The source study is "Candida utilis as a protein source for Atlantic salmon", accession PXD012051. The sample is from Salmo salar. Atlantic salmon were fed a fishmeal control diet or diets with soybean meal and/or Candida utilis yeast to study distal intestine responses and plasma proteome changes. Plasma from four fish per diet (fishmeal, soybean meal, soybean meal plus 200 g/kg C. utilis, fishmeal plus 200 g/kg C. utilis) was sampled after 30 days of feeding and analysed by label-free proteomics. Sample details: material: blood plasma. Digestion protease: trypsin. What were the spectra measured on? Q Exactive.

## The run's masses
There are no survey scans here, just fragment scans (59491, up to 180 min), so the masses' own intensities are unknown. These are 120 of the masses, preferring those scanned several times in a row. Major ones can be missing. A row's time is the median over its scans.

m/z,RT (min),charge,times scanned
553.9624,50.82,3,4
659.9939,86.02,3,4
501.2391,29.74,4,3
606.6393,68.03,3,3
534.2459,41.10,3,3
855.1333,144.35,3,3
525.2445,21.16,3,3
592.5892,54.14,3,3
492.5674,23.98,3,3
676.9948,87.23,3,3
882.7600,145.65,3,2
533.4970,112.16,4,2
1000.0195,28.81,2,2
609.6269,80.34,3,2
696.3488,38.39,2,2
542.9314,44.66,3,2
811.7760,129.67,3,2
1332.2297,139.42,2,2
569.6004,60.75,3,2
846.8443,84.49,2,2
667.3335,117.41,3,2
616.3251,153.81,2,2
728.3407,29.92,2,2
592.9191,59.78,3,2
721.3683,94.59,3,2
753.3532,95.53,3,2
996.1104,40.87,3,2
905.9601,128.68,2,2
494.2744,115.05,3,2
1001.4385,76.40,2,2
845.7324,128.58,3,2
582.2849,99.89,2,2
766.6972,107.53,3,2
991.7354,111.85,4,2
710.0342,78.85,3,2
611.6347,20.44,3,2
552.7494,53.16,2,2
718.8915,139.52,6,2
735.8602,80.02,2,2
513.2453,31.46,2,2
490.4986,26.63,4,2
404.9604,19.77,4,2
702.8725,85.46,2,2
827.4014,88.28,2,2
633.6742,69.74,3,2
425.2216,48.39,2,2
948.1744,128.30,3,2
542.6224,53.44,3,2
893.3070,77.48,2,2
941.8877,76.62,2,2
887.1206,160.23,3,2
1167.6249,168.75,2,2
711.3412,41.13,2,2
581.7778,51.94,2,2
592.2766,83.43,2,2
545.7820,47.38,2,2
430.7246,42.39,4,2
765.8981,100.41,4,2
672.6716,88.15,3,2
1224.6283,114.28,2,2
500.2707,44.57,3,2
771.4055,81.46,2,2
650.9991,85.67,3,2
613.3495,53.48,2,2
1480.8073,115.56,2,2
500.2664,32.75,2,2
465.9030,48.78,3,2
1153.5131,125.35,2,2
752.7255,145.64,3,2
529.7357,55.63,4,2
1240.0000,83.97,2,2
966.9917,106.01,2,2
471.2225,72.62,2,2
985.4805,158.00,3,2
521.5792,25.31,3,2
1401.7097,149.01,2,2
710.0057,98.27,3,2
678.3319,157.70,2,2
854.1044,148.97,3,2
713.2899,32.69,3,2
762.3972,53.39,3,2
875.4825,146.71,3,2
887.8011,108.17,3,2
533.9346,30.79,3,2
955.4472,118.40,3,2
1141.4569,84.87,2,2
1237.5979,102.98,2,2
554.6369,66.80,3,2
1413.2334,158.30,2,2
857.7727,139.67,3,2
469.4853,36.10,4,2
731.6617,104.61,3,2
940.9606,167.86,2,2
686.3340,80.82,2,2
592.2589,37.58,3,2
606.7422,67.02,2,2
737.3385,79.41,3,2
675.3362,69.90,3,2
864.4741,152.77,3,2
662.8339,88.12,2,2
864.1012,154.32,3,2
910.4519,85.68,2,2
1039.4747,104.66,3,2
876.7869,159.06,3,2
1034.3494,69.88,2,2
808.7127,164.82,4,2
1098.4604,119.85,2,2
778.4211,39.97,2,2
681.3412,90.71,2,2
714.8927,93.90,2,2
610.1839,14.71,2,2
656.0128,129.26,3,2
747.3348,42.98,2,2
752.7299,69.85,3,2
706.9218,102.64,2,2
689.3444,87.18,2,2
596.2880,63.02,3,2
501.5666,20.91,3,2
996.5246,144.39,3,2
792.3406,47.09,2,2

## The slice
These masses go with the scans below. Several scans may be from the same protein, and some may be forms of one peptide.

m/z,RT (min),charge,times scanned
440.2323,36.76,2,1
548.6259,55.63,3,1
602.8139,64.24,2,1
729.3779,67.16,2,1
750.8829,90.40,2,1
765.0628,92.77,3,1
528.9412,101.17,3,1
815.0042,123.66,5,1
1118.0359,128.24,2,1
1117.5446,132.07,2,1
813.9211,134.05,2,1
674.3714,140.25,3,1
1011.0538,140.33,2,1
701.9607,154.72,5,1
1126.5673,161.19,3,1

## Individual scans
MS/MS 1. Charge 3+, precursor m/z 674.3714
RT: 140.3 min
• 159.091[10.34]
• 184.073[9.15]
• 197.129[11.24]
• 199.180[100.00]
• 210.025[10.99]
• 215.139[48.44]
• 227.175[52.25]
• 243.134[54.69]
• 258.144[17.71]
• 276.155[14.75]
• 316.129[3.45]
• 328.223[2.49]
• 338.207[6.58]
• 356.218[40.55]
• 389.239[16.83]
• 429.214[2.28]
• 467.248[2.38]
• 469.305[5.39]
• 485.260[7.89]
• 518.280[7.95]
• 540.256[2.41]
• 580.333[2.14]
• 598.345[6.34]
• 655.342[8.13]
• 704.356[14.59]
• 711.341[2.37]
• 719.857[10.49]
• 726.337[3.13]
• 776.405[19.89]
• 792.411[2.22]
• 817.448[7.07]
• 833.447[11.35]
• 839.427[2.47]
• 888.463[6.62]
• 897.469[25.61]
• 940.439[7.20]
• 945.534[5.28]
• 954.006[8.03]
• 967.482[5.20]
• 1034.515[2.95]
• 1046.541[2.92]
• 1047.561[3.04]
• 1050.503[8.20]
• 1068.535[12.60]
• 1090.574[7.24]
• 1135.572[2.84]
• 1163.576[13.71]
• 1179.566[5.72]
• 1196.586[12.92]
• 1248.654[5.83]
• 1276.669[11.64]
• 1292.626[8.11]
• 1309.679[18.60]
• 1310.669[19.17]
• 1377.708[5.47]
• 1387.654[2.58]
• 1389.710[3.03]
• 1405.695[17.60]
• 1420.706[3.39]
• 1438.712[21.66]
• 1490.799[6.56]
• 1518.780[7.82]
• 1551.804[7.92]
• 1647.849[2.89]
Interpreted peaks:
| m/z | ion |
|---|---|
| 954.006 | y16^2 |
| 243.134 | b2 |
| 356.218 | b3 |
| 485.260 | b4 |
| 598.345 | b5 |
| 1050.503 | y9-NH3 |
| 1647.849 | y14-NH3 |
| 338.207 | b3-H2O |
| 467.248 | b4-H2O |
| 580.333 | b5-H2O |
| 215.139 | a2 |
| 328.223 | a3 |
Call: IEIEIKINHEGEVNRAR via the M+1 peak [80%]; else IEIEIIKNHEGEVNRAR via the M+1 peak [10%]
The order of two neighbouring residues is in doubt.
Source protein: Histone-binding protein RBBP7 isoform X1 (rbbp7, A0A1S3MYD7), if the peptide is right

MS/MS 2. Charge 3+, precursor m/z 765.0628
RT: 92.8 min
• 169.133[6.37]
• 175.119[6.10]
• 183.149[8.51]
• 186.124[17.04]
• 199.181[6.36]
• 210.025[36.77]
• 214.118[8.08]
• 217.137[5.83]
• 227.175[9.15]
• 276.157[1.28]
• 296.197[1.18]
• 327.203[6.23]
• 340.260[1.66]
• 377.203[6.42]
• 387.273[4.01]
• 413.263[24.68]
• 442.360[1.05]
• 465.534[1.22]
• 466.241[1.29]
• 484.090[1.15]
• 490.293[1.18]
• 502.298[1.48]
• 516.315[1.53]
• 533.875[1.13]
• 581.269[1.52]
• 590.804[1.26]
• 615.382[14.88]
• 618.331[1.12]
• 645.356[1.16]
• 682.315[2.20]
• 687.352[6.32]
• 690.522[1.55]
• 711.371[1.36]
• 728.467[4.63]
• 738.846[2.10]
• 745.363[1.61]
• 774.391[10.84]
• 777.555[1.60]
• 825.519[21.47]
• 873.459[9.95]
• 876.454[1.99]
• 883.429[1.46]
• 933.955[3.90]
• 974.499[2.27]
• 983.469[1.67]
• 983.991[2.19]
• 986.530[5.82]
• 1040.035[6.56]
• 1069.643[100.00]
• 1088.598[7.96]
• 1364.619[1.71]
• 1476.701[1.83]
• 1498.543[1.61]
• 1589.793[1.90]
Interpreted peaks:
| m/z | ion |
|---|---|
| 276.157 | y2 |
| 377.203 | y3 |
| 490.293 | y4 |
| 745.363 | y12^2 |
| 883.429 | y14^2 |
| 933.955 | y15^2 |
| 1040.035 | y17^2 |
| 214.118 | b2 |
| 327.203 | b3 |
| 1088.598 | b9 |
| 974.499 | y16-H2O^2 |
| 186.124 | a2 |
Call: NVLVTLYERDEENNLLTEK via the M+1 peak [99%]
Source protein: SPARC (sparc, B5DGF9)

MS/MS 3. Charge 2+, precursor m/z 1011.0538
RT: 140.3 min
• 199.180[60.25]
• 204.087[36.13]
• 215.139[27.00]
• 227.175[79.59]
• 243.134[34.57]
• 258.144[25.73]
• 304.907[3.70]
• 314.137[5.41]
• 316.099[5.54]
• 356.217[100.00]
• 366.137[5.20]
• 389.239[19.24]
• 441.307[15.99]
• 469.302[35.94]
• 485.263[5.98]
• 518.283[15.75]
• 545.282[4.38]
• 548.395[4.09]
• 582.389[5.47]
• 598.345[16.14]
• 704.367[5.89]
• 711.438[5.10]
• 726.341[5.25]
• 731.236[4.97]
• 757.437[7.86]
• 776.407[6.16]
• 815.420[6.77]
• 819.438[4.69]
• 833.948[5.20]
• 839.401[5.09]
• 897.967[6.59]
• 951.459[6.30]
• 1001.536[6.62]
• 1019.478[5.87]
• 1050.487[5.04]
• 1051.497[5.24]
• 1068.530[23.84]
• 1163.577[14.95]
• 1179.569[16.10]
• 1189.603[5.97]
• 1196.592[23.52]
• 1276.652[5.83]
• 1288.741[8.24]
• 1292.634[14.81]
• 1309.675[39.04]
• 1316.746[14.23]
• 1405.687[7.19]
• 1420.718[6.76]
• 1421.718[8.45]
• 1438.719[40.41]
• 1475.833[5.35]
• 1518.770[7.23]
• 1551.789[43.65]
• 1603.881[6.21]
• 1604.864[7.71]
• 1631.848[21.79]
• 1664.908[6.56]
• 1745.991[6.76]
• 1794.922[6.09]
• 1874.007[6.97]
Interpreted peaks:
| m/z | ion |
|---|---|
| 1664.908 | y14 |
| 243.134 | b2 |
| 356.217 | b3 |
| 485.263 | b4 |
| 598.345 | b5 |
| 1050.487 | y9-NH3 |
| 1163.577 | y10-H2O |
| 1276.652 | y11-H2O |
| 215.139 | a2 |
| 1001.536 | prec-H2O^2 |
| 1051.497 | y9-NH3 M+1 |
Call: IEIEIKINHEGEVNRAR via the M+1 peak [60%]
Source protein: Histone-binding protein RBBP7 isoform X1 (rbbp7, A0A1S3MYD7), if the peptide is right

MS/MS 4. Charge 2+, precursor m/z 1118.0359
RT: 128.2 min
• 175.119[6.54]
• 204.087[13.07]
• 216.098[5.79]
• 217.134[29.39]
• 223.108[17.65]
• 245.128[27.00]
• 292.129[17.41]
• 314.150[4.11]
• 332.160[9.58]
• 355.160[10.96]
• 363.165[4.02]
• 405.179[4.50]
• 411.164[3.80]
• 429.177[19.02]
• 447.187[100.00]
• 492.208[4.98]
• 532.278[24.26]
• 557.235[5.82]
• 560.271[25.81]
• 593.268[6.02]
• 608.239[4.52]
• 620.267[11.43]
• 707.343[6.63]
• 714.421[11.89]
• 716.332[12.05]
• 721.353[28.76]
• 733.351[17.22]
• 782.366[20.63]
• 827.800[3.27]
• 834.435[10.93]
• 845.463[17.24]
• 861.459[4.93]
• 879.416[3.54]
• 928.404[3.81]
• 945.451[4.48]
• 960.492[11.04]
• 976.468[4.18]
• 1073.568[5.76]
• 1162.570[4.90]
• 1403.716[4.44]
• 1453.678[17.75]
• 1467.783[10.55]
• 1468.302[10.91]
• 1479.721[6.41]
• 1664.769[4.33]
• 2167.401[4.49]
Interpreted peaks:
| m/z | ion |
|---|---|
| 223.108 | y2 |
| 782.366 | y7 |
| 216.098 | b2 |
| 363.165 | b3 |
| 492.208 | b4 |
| 620.267 | b5 |
| 733.351 | b6 |
| 976.468 | b8 |
| 1162.570 | b10 |
| 1453.678 | b12 |
| 716.332 | b6-NH3 |
| 314.150 | int PFS-H2O |
| 332.160 | int PFS |
| 405.179 | int FEQ |
| 447.187 | int PFSD |
| 560.271 | int PFSDI |
| 707.343 | int PFSDIF |
Call: NTFEQLKN[Deamidated]SVYQPFSDIFG [98%]
Source protein: Uncharacterized protein LOC106573538 (LOC106573538, A0A1S3MLN9)

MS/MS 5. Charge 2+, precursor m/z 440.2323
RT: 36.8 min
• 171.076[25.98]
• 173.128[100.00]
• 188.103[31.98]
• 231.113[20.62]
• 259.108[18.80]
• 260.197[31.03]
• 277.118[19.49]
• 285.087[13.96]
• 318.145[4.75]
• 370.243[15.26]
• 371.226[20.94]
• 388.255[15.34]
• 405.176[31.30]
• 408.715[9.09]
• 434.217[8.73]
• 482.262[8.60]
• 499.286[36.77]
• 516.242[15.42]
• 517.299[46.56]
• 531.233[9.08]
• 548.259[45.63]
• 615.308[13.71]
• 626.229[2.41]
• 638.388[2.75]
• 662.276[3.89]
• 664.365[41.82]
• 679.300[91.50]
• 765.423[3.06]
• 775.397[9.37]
Interpreted peaks:
| m/z | ion |
|---|---|
| 260.197 | y2 |
| 388.255 | y3 |
| 517.299 | y4 |
| 664.365 | y5 |
| 370.243 | y3-H2O |
| 371.226 | y3-NH3 |
| 499.286 | y4-H2O |
| 188.103 | a2 |
| 405.176 | int FEQ |
Call: NTFEQLK [99%]
Source protein: Uncharacterized protein LOC106573538 (LOC106573538, A0A1S3MLN9)

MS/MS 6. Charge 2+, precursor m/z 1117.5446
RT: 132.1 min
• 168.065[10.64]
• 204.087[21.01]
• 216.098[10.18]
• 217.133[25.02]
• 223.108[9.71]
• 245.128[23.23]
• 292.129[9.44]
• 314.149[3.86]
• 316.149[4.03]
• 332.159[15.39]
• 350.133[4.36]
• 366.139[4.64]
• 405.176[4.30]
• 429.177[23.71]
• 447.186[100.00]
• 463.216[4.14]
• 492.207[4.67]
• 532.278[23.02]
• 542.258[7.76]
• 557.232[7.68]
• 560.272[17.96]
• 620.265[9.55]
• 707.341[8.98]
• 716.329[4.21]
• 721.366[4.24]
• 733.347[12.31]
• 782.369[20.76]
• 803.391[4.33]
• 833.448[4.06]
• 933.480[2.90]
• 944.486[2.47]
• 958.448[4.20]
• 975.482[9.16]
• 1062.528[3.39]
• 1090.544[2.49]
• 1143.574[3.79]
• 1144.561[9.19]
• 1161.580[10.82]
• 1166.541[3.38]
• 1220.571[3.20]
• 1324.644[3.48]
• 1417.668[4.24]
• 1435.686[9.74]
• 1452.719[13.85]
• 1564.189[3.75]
Relative to scan 4, this peptide measures about 0.98 Da lighter. Shared peaks include that scan's b2, b4, b5, b6, y2 and y7. Moved by the same mass: scan 4's b8 to 975.482, b10 to 1161.580, b12 to 1452.719.
Interpreted peaks:
| m/z | ion |
|---|---|
| 223.108 | y2 |
| 782.369 | y7 |
| 216.098 | b2 |
| 492.207 | b4 |
| 620.265 | b5 |
| 733.347 | b6 |
| 975.482 | b8 |
| 1062.528 | b9 |
| 1161.580 | b10 |
| 1324.644 | b11 |
| 1452.719 | b12 |
| 716.329 | b6-NH3 |
| 958.448 | b8-NH3 |
| 1143.574 | b10-H2O |
| 1144.561 | b10-NH3 |
| 1435.686 | b12-NH3 |
| 314.149 | int PFS-H2O |
| 316.149 | int SDI |
| 332.159 | int PFS |
| 350.133 | int FSD |
| 405.176 | int FEQ |
| 447.186 | int PFSD |
| 463.216 | int FSDI |
| 560.272 | int PFSDI |
| 707.341 | int PFSDIF |
Call: NTFEQLKNSVYQPFSDIFG [99%]
Source protein: Uncharacterized protein LOC106573538 (LOC106573538, A0A1S3MLN9)

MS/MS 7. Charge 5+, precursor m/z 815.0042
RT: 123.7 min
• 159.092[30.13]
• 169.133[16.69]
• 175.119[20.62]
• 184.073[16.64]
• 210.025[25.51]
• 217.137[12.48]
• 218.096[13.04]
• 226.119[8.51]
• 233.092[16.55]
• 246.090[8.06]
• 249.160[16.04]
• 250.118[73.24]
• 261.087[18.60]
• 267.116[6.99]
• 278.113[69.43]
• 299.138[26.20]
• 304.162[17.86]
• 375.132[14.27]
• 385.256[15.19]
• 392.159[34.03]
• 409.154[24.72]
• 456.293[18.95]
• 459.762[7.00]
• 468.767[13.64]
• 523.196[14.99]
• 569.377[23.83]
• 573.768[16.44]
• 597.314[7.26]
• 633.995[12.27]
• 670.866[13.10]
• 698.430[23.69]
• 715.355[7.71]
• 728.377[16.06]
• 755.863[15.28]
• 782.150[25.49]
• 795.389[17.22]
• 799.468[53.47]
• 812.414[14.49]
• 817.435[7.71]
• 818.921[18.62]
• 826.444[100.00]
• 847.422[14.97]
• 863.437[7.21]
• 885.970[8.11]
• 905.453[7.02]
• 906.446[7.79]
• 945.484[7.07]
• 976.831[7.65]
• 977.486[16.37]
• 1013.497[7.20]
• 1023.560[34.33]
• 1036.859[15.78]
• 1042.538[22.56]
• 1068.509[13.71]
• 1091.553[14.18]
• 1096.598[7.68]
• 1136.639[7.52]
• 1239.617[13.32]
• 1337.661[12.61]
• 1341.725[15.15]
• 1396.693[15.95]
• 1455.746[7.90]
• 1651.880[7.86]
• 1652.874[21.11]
Interpreted peaks:
| m/z | ion |
|---|---|
| 175.119 | y1 |
| 385.256 | y3 |
| 456.293 | y4 |
| 569.377 | y5 |
| 799.468 | y7 |
| 468.767 | y8^2 |
| 1023.560 | y9 |
| 1136.639 | y10 |
| 670.866 | y12^2 |
| 1455.746 | y13 |
| 728.377 | y13^2 |
| 1651.880 | y15 |
| 826.444 | y15^2 |
| 976.831 | y25^3 |
| 278.113 | b2 |
| 392.159 | b3 |
| 523.196 | b4 |
| 459.762 | y8-H2O^2 |
| 817.435 | y15-H2O^2 |
| 885.970 | y16-H2O^2 |
| 261.087 | b2-NH3 |
| 375.132 | b3-NH3 |
| 250.118 | a2 |
| 218.096 | int NM-CO |
| 246.090 | int NM |
| 409.154 | int YNM |
| 795.389 | int PVHWQF |
| 159.092 | imm W |
| 1652.874 | y15 M+1 |
Call: NYNMYIFPVHWQFGQLDQHPVDGFLSHTELAPLR via the M+1 peak [45%]; else NYNMYIFPVHWQFGQLDQ[Deamidated]HPVDGFLSHTELAPLR [20%]; else NYNMYIFPVHWQFGQ[Deamidated]LDQHPVDGFLSHTELAPLR [20%]
The extra dalton could be deamidation or an isotope peak.
Source protein: SPARC (sparc, B5DGF9)

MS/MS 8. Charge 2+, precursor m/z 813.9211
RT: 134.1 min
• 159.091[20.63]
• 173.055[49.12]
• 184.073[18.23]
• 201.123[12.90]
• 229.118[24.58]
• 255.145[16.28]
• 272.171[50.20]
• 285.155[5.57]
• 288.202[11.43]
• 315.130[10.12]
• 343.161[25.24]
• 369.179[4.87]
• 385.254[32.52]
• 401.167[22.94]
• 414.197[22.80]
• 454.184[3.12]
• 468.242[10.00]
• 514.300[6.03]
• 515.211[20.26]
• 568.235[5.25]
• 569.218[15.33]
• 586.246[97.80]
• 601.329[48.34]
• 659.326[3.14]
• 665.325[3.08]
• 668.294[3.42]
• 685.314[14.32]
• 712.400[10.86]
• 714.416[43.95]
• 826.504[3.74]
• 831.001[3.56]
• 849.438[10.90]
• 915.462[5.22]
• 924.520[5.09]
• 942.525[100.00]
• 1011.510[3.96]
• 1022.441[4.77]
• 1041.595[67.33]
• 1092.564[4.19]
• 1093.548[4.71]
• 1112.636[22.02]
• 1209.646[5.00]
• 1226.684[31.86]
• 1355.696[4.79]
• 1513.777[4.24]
Interpreted peaks:
| m/z | ion |
|---|---|
| 272.171 | y2 |
| 385.254 | y3 |
| 514.300 | y4 |
| 601.329 | y5 |
| 714.416 | y6 |
| 942.525 | y8 |
| 1041.595 | y9 |
| 1112.636 | y10 |
| 1226.684 | y11 |
| 173.055 | b1 |
| 401.167 | b3 |
| 515.211 | b4 |
| 586.246 | b5 |
| 685.314 | b6 |
| 255.145 | y2-NH3 |
| 924.520 | y8-H2O |
| 1209.646 | y11-NH3 |
| 568.235 | b5-H2O |
| 569.218 | b5-NH3 |
| 668.294 | b6-NH3 |
| 201.123 | int IS |
| 229.118 | int VE |
| 285.155 | int NAV |
| 315.130 | int ENA |
| 343.161 | int VEN |
| 414.197 | int VENA |
Call: [Carbamyl]-EVENAVEVISEIPR [90%]
Source protein: Uncharacterized protein LOC106573538 (LOC106573538, A0A1S3MLN9)

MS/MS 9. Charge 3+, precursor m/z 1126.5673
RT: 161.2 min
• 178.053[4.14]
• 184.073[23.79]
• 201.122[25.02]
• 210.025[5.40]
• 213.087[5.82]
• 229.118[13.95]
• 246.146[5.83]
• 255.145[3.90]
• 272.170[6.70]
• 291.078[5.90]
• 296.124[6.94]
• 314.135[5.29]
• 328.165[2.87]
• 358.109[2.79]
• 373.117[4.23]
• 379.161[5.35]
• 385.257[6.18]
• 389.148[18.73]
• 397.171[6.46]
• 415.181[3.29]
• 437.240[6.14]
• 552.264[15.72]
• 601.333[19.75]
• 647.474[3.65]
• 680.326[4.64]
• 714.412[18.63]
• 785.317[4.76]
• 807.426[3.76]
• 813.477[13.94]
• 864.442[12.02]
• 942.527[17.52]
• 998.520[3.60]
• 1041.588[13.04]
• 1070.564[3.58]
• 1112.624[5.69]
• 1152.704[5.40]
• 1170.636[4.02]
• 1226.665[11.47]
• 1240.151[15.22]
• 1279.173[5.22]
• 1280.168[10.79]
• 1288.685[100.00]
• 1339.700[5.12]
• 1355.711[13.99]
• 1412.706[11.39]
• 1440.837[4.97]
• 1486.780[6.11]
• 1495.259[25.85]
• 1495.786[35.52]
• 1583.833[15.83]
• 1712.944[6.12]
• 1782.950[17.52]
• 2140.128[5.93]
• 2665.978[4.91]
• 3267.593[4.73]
Against scan 8, this peptide measures about 1750.85 Da heavier. Shared peaks include that scan's y2, y3, y5, y6, y8, y9, y10 and y11.
Interpreted peaks:
| m/z | ion |
|---|---|
| 272.170 | y2 |
| 385.257 | y3 |
| 601.333 | y5 |
| 714.412 | y6 |
| 813.477 | y7 |
| 942.527 | y8 |
| 1041.588 | y9 |
| 1112.624 | y10 |
| 1226.665 | y11 |
| 1355.711 | y12 |
| 1583.833 | y14 |
| 1782.950 | y16 |
| 1495.259 | y27^2 |
| 229.118 | b2 |
| 389.148 | b3 |
| 255.145 | y2-NH3 |
| 1279.173 | y23-H2O^2 |
| 785.317 | b7-H2O |
| 201.122 | a2 |
| 213.087 | int PD |
| 296.124 | int PDT-H2O |
| 314.135 | int PDT |
| 373.117 | int C[Carbamidomethyl]PD |
| 415.181 | int PDTT |
| 437.240 | int PPIE |
| 552.264 | int PPIED |
| 680.326 | int PPIEDQ |
Call: DLC[Carbamidomethyl]PDTTPPIEDQIAKEVENAVEVISEIPR [90%]
Source protein: Uncharacterized protein LOC106573538 (LOC106573538, A0A1S3MLN9)

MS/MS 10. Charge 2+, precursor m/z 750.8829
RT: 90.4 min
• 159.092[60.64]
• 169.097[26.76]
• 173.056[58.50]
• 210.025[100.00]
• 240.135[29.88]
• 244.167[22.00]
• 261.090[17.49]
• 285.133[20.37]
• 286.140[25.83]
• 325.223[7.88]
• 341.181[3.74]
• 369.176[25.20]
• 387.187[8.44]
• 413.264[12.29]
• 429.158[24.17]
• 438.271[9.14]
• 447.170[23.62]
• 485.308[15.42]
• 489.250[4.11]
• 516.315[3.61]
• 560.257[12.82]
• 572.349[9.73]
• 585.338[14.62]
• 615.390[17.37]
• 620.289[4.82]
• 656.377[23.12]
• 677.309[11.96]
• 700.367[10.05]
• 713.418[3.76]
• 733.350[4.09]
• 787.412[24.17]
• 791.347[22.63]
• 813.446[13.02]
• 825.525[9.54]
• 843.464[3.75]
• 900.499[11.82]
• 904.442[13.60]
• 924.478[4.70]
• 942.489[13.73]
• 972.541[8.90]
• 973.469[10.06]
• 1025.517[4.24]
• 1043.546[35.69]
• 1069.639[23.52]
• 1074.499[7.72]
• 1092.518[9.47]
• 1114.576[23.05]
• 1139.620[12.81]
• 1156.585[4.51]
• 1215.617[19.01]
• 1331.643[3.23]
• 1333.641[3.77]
Interpreted peaks:
| m/z | ion |
|---|---|
| 438.271 | y3 |
| 585.338 | y4 |
| 700.367 | y5 |
| 813.446 | y6 |
| 942.489 | y7 |
| 1043.546 | y8 |
| 1114.576 | y9 |
| 1215.617 | y10 |
| 173.056 | b1 |
| 286.140 | b2 |
| 387.187 | b3 |
| 924.478 | y7-H2O |
| 369.176 | b3-H2O |
Call: [Carbamyl]-ELTATELDFYKK [90%]
Source protein: Uncharacterized protein LOC106573538 (LOC106573538, A0A1S3MLN9)

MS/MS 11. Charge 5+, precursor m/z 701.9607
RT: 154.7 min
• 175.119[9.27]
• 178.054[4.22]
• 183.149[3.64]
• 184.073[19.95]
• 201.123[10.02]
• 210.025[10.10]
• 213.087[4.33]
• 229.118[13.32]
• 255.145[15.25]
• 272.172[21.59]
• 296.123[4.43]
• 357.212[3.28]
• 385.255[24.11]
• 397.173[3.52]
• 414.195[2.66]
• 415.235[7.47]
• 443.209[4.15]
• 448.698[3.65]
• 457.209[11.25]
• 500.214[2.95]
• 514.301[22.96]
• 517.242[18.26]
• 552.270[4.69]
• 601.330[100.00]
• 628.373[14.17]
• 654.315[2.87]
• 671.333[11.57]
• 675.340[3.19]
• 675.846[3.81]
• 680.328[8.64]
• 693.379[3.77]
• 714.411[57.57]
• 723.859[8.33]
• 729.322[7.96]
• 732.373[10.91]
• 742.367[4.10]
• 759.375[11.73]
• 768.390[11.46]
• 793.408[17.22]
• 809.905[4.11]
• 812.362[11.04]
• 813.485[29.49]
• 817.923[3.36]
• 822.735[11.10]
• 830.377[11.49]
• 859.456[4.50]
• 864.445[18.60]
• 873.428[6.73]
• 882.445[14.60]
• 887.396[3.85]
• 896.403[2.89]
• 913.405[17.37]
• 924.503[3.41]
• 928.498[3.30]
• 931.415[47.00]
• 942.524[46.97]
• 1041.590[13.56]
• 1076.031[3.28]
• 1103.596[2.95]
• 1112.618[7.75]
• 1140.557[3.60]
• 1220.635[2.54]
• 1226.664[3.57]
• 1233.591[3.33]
Compared with scan 9, the neutral mass is about 128.09 Da heavier. Recurring here: that scan's y3, y5, y6, y7, y8, y9, y10 and y11. Moved by the same mass: scan 9's b2 to 357.212 (b3 here), b3 to 517.242 (b4 here).
Interpreted peaks:
| m/z | ion |
|---|---|
| 175.119 | y1 |
| 272.172 | y2 |
| 385.255 | y3 |
| 514.301 | y4 |
| 601.330 | y5 |
| 714.411 | y6 |
| 813.485 | y7 |
| 942.524 | y8 |
| 1041.590 | y9 |
| 1112.618 | y10 |
| 1226.664 | y11 |
| 357.212 | b3 |
| 517.242 | b4 |
| 729.322 | b6 |
| 830.377 | b7 |
| 931.415 | b8 |
| 1076.031 | b19^2 |
| 1140.557 | b20^2 |
| 255.145 | y2-NH3 |
| 924.503 | y8-H2O |
| 500.214 | b4-NH3 |
| 812.362 | b7-H2O |
| 913.405 | b8-H2O |
| 457.209 | b8-H2O^2 |
| 201.123 | int IS |
| 213.087 | int PD |
| 229.118 | int DL |
| 414.195 | int VENA |
| 680.328 | int PPIEDQ |
Call: KDLC[Carbamidomethyl]PDTTPPIEDQIAKEVENAVEVISEIPR [99%]
Source protein: Uncharacterized protein LOC106573538 (LOC106573538, A0A1S3MLN9)

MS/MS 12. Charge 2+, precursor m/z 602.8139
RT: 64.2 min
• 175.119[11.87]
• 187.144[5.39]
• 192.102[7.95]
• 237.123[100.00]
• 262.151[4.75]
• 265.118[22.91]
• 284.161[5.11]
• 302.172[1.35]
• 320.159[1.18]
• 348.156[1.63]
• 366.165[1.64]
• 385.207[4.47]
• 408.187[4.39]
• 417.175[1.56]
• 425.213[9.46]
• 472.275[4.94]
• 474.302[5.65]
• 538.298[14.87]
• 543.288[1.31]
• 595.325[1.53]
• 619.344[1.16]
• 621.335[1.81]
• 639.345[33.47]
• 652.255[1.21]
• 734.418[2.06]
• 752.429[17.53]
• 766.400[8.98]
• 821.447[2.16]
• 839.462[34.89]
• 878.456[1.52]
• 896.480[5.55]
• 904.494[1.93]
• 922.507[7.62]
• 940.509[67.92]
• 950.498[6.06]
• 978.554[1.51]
Interpreted peaks:
| m/z | ion |
|---|---|
| 175.119 | y1 |
| 262.151 | y2 |
| 425.213 | y3 |
| 538.298 | y4 |
| 639.345 | y5 |
| 752.429 | y6 |
| 839.462 | y7 |
| 940.509 | y8 |
| 265.118 | b2 |
| 366.165 | b3 |
| 408.187 | y3-NH3 |
| 621.335 | y5-H2O |
| 734.418 | y6-H2O |
| 821.447 | y7-H2O |
| 922.507 | y8-H2O |
| 543.288 | y9-H2O^2 |
| 348.156 | b3-H2O |
| 237.123 | a2 |
| 284.161 | int TSL-H2O |
| 302.172 | int TSL |
Call: TYTSLTLYSR [99%]
Source protein: Uncharacterized protein LOC106573538 (LOC106573538, A0A1S3MLN9)

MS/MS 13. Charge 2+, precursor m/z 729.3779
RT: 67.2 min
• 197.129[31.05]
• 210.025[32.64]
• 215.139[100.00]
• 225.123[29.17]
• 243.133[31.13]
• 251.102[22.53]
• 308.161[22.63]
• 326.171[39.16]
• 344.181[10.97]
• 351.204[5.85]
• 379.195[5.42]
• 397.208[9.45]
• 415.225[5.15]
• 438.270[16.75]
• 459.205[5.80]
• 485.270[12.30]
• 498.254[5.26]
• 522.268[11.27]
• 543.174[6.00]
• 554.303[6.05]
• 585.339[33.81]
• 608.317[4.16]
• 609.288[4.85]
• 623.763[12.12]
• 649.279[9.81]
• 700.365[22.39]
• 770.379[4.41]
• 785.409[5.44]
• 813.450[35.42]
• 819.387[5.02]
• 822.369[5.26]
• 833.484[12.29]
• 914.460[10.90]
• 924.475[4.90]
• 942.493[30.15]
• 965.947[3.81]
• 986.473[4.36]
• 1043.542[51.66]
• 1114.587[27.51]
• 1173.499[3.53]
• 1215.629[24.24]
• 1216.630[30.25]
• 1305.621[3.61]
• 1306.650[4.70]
Relative to scan 10, this peptide measures about 43.01 Da lighter. Recurring here: that scan's y3, y4, y5, y6, y7, y8, y9 and y10. Moved by the same mass: that scan's b2 to 243.133, b3 to 344.181.
Interpreted peaks:
| m/z | ion |
|---|---|
| 438.270 | y3 |
| 585.339 | y4 |
| 700.365 | y5 |
| 813.450 | y6 |
| 942.493 | y7 |
| 1043.542 | y8 |
| 522.268 | y8^2 |
| 1114.587 | y9 |
| 1215.629 | y10 |
| 608.317 | y10^2 |
| 243.133 | b2 |
| 344.181 | b3 |
| 415.225 | b4 |
| 924.475 | y7-H2O |
| 225.123 | b2-H2O |
| 326.171 | b3-H2O |
| 397.208 | b4-H2O |
| 498.254 | b5-H2O |
| 215.139 | a2 |
| 459.205 | int TELD |
| 1216.630 | y10 M+1 |
Call: ELTATELDFYKK [99%]
Source protein: Uncharacterized protein LOC106573538 (LOC106573538, A0A1S3MLN9)

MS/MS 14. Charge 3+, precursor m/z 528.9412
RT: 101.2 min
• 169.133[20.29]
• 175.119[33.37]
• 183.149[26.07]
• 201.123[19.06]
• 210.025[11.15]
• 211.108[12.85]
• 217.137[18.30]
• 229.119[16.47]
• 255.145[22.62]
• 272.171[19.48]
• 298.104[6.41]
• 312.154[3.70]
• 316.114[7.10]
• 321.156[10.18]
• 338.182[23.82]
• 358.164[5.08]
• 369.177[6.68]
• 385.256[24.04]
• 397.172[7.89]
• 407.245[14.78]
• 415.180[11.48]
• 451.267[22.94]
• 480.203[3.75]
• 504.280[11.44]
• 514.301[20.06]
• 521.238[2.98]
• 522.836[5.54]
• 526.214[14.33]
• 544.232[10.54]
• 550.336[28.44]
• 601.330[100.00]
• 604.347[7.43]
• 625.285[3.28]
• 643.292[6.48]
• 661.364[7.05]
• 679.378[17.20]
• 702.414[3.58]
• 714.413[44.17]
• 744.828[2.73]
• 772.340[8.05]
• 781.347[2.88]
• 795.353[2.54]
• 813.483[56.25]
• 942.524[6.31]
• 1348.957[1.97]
Compared with scan 8, the neutral mass is about 42.03 Da lighter. Recurring here: that scan's y2, y3, y4, y5, y6 and y8. Moved by the same mass: scan 8's b6 to 643.292.
Interpreted peaks:
| m/z | ion |
|---|---|
| 175.119 | y1 |
| 272.171 | y2 |
| 385.256 | y3 |
| 514.301 | y4 |
| 601.330 | y5 |
| 714.413 | y6 |
| 813.483 | y7 |
| 407.245 | y7^2 |
| 942.524 | y8 |
| 229.119 | b2 |
| 358.164 | b3 |
| 643.292 | b6 |
| 772.340 | b7 |
| 255.145 | y2-NH3 |
| 211.108 | b2-H2O |
| 526.214 | b5-H2O |
| 625.285 | b6-H2O |
| 201.123 | a2 |
| 298.104 | int EN[Deamidated]A-H2O |
| 316.114 | int EN[Deamidated]A |
| 415.180 | int VEN[Deamidated]A |
Call: EVEN[Deamidated]AVEVISEIPR [98%]
Source protein: Uncharacterized protein LOC106573538 (LOC106573538, A0A1S3MLN9)

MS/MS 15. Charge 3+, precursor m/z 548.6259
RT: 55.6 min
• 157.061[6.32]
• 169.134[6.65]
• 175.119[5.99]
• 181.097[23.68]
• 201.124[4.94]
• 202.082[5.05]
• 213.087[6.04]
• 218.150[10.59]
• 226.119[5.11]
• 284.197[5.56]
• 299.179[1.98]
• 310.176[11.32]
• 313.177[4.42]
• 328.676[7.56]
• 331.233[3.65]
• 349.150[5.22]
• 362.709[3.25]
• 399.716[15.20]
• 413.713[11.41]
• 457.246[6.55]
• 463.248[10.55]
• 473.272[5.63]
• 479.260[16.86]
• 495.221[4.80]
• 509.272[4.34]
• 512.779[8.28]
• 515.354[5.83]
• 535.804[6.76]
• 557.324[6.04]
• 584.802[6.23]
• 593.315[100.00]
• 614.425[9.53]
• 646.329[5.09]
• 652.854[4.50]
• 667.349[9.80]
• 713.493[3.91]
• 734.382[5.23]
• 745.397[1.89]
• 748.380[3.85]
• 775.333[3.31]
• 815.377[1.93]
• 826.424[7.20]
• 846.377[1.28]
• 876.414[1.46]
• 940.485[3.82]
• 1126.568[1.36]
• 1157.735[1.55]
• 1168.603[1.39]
Interpreted peaks:
| m/z | ion |
|---|---|
| 310.176 | y2 |
| 457.246 | y3 |
| 479.260 | b8^2 |
| 535.804 | b9^2 |
| 593.315 | b10^2 |
| 748.380 | b12^2 |
| 667.349 | y5-H2O |
| 734.382 | y12-H2O^2 |
| 940.485 | b8-NH3 |
| 1168.603 | b10-NH3 |
| 584.802 | b10-NH3^2 |
Call: RRELTATELDFYK via the M+2 peak [90%]
Source protein: Uncharacterized protein LOC106573538 (LOC106573538, A0A1S3MLN9)

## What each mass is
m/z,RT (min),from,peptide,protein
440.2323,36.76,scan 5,NTFEQLK,Uncharacterized protein LOC106573538 (A0A1S3MLN9)
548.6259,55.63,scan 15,RRELTATELDFYK via the M+2 peak,Uncharacterized protein LOC106573538 (A0A1S3MLN9)
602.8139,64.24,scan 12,TYTSLTLYSR,Uncharacterized protein LOC106573538 (A0A1S3MLN9)
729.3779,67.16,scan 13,ELTATELDFYKK,Uncharacterized protein LOC106573538 (A0A1S3MLN9)
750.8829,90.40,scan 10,[Carbamyl]-ELTATELDFYKK,Uncharacterized protein LOC106573538 (A0A1S3MLN9)
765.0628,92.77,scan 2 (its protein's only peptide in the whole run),NVLVTLYERDEENNLLTEK via the M+1 peak,sparc (rests on one peptide)
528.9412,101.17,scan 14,EVEN[Deamidated]AVEVISEIPR,Uncharacterized protein LOC106573538 (A0A1S3MLN9)
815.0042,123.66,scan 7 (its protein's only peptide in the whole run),NYNMYIFPVHWQFGQLDQHPVDGFLSHTELAPLR via the M+1 peak (uncertain),sparc (rests on one peptide)
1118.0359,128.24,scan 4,NTFEQLKN[Deamidated]SVYQPFSDIFG,Uncharacterized protein LOC106573538 (A0A1S3MLN9)
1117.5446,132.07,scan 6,NTFEQLKNSVYQPFSDIFG,Uncharacterized protein LOC106573538 (A0A1S3MLN9)
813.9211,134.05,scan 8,[Carbamyl]-EVENAVEVISEIPR,Uncharacterized protein LOC106573538 (A0A1S3MLN9)
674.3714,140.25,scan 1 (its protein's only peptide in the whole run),IEIEIKINHEGEVNRAR via the M+1 peak (uncertain),"rbbp7, if the peptide is right (rests on one peptide)"
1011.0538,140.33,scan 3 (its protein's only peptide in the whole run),IEIEIKINHEGEVNRAR via the M+1 peak (uncertain),"rbbp7, if the peptide is right (rests on one peptide)"
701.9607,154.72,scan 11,KDLC[Carbamidomethyl]PDTTPPIEDQIAKEVENAVEVISEIPR,Uncharacterized protein LOC106573538 (A0A1S3MLN9)
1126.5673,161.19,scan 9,DLC[Carbamidomethyl]PDTTPPIEDQIAKEVENAVEVISEIPR,Uncharacterized protein LOC106573538 (A0A1S3MLN9)

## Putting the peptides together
- Scans 2 and 7: 2 peptides of SPARC (sparc, B5DGF9). These scans cover residues 169-187 and 219-252 of its 299 residues.
- Scans 4, 5, 6, 8, 9, 10, 11, 12, 13, 14 and 15: 8 peptides of Uncharacterized protein LOC106573538 (LOC106573538, A0A1S3MLN9). These scans cover residues 150-173, 190-220 and 224-242 of its 242 residues.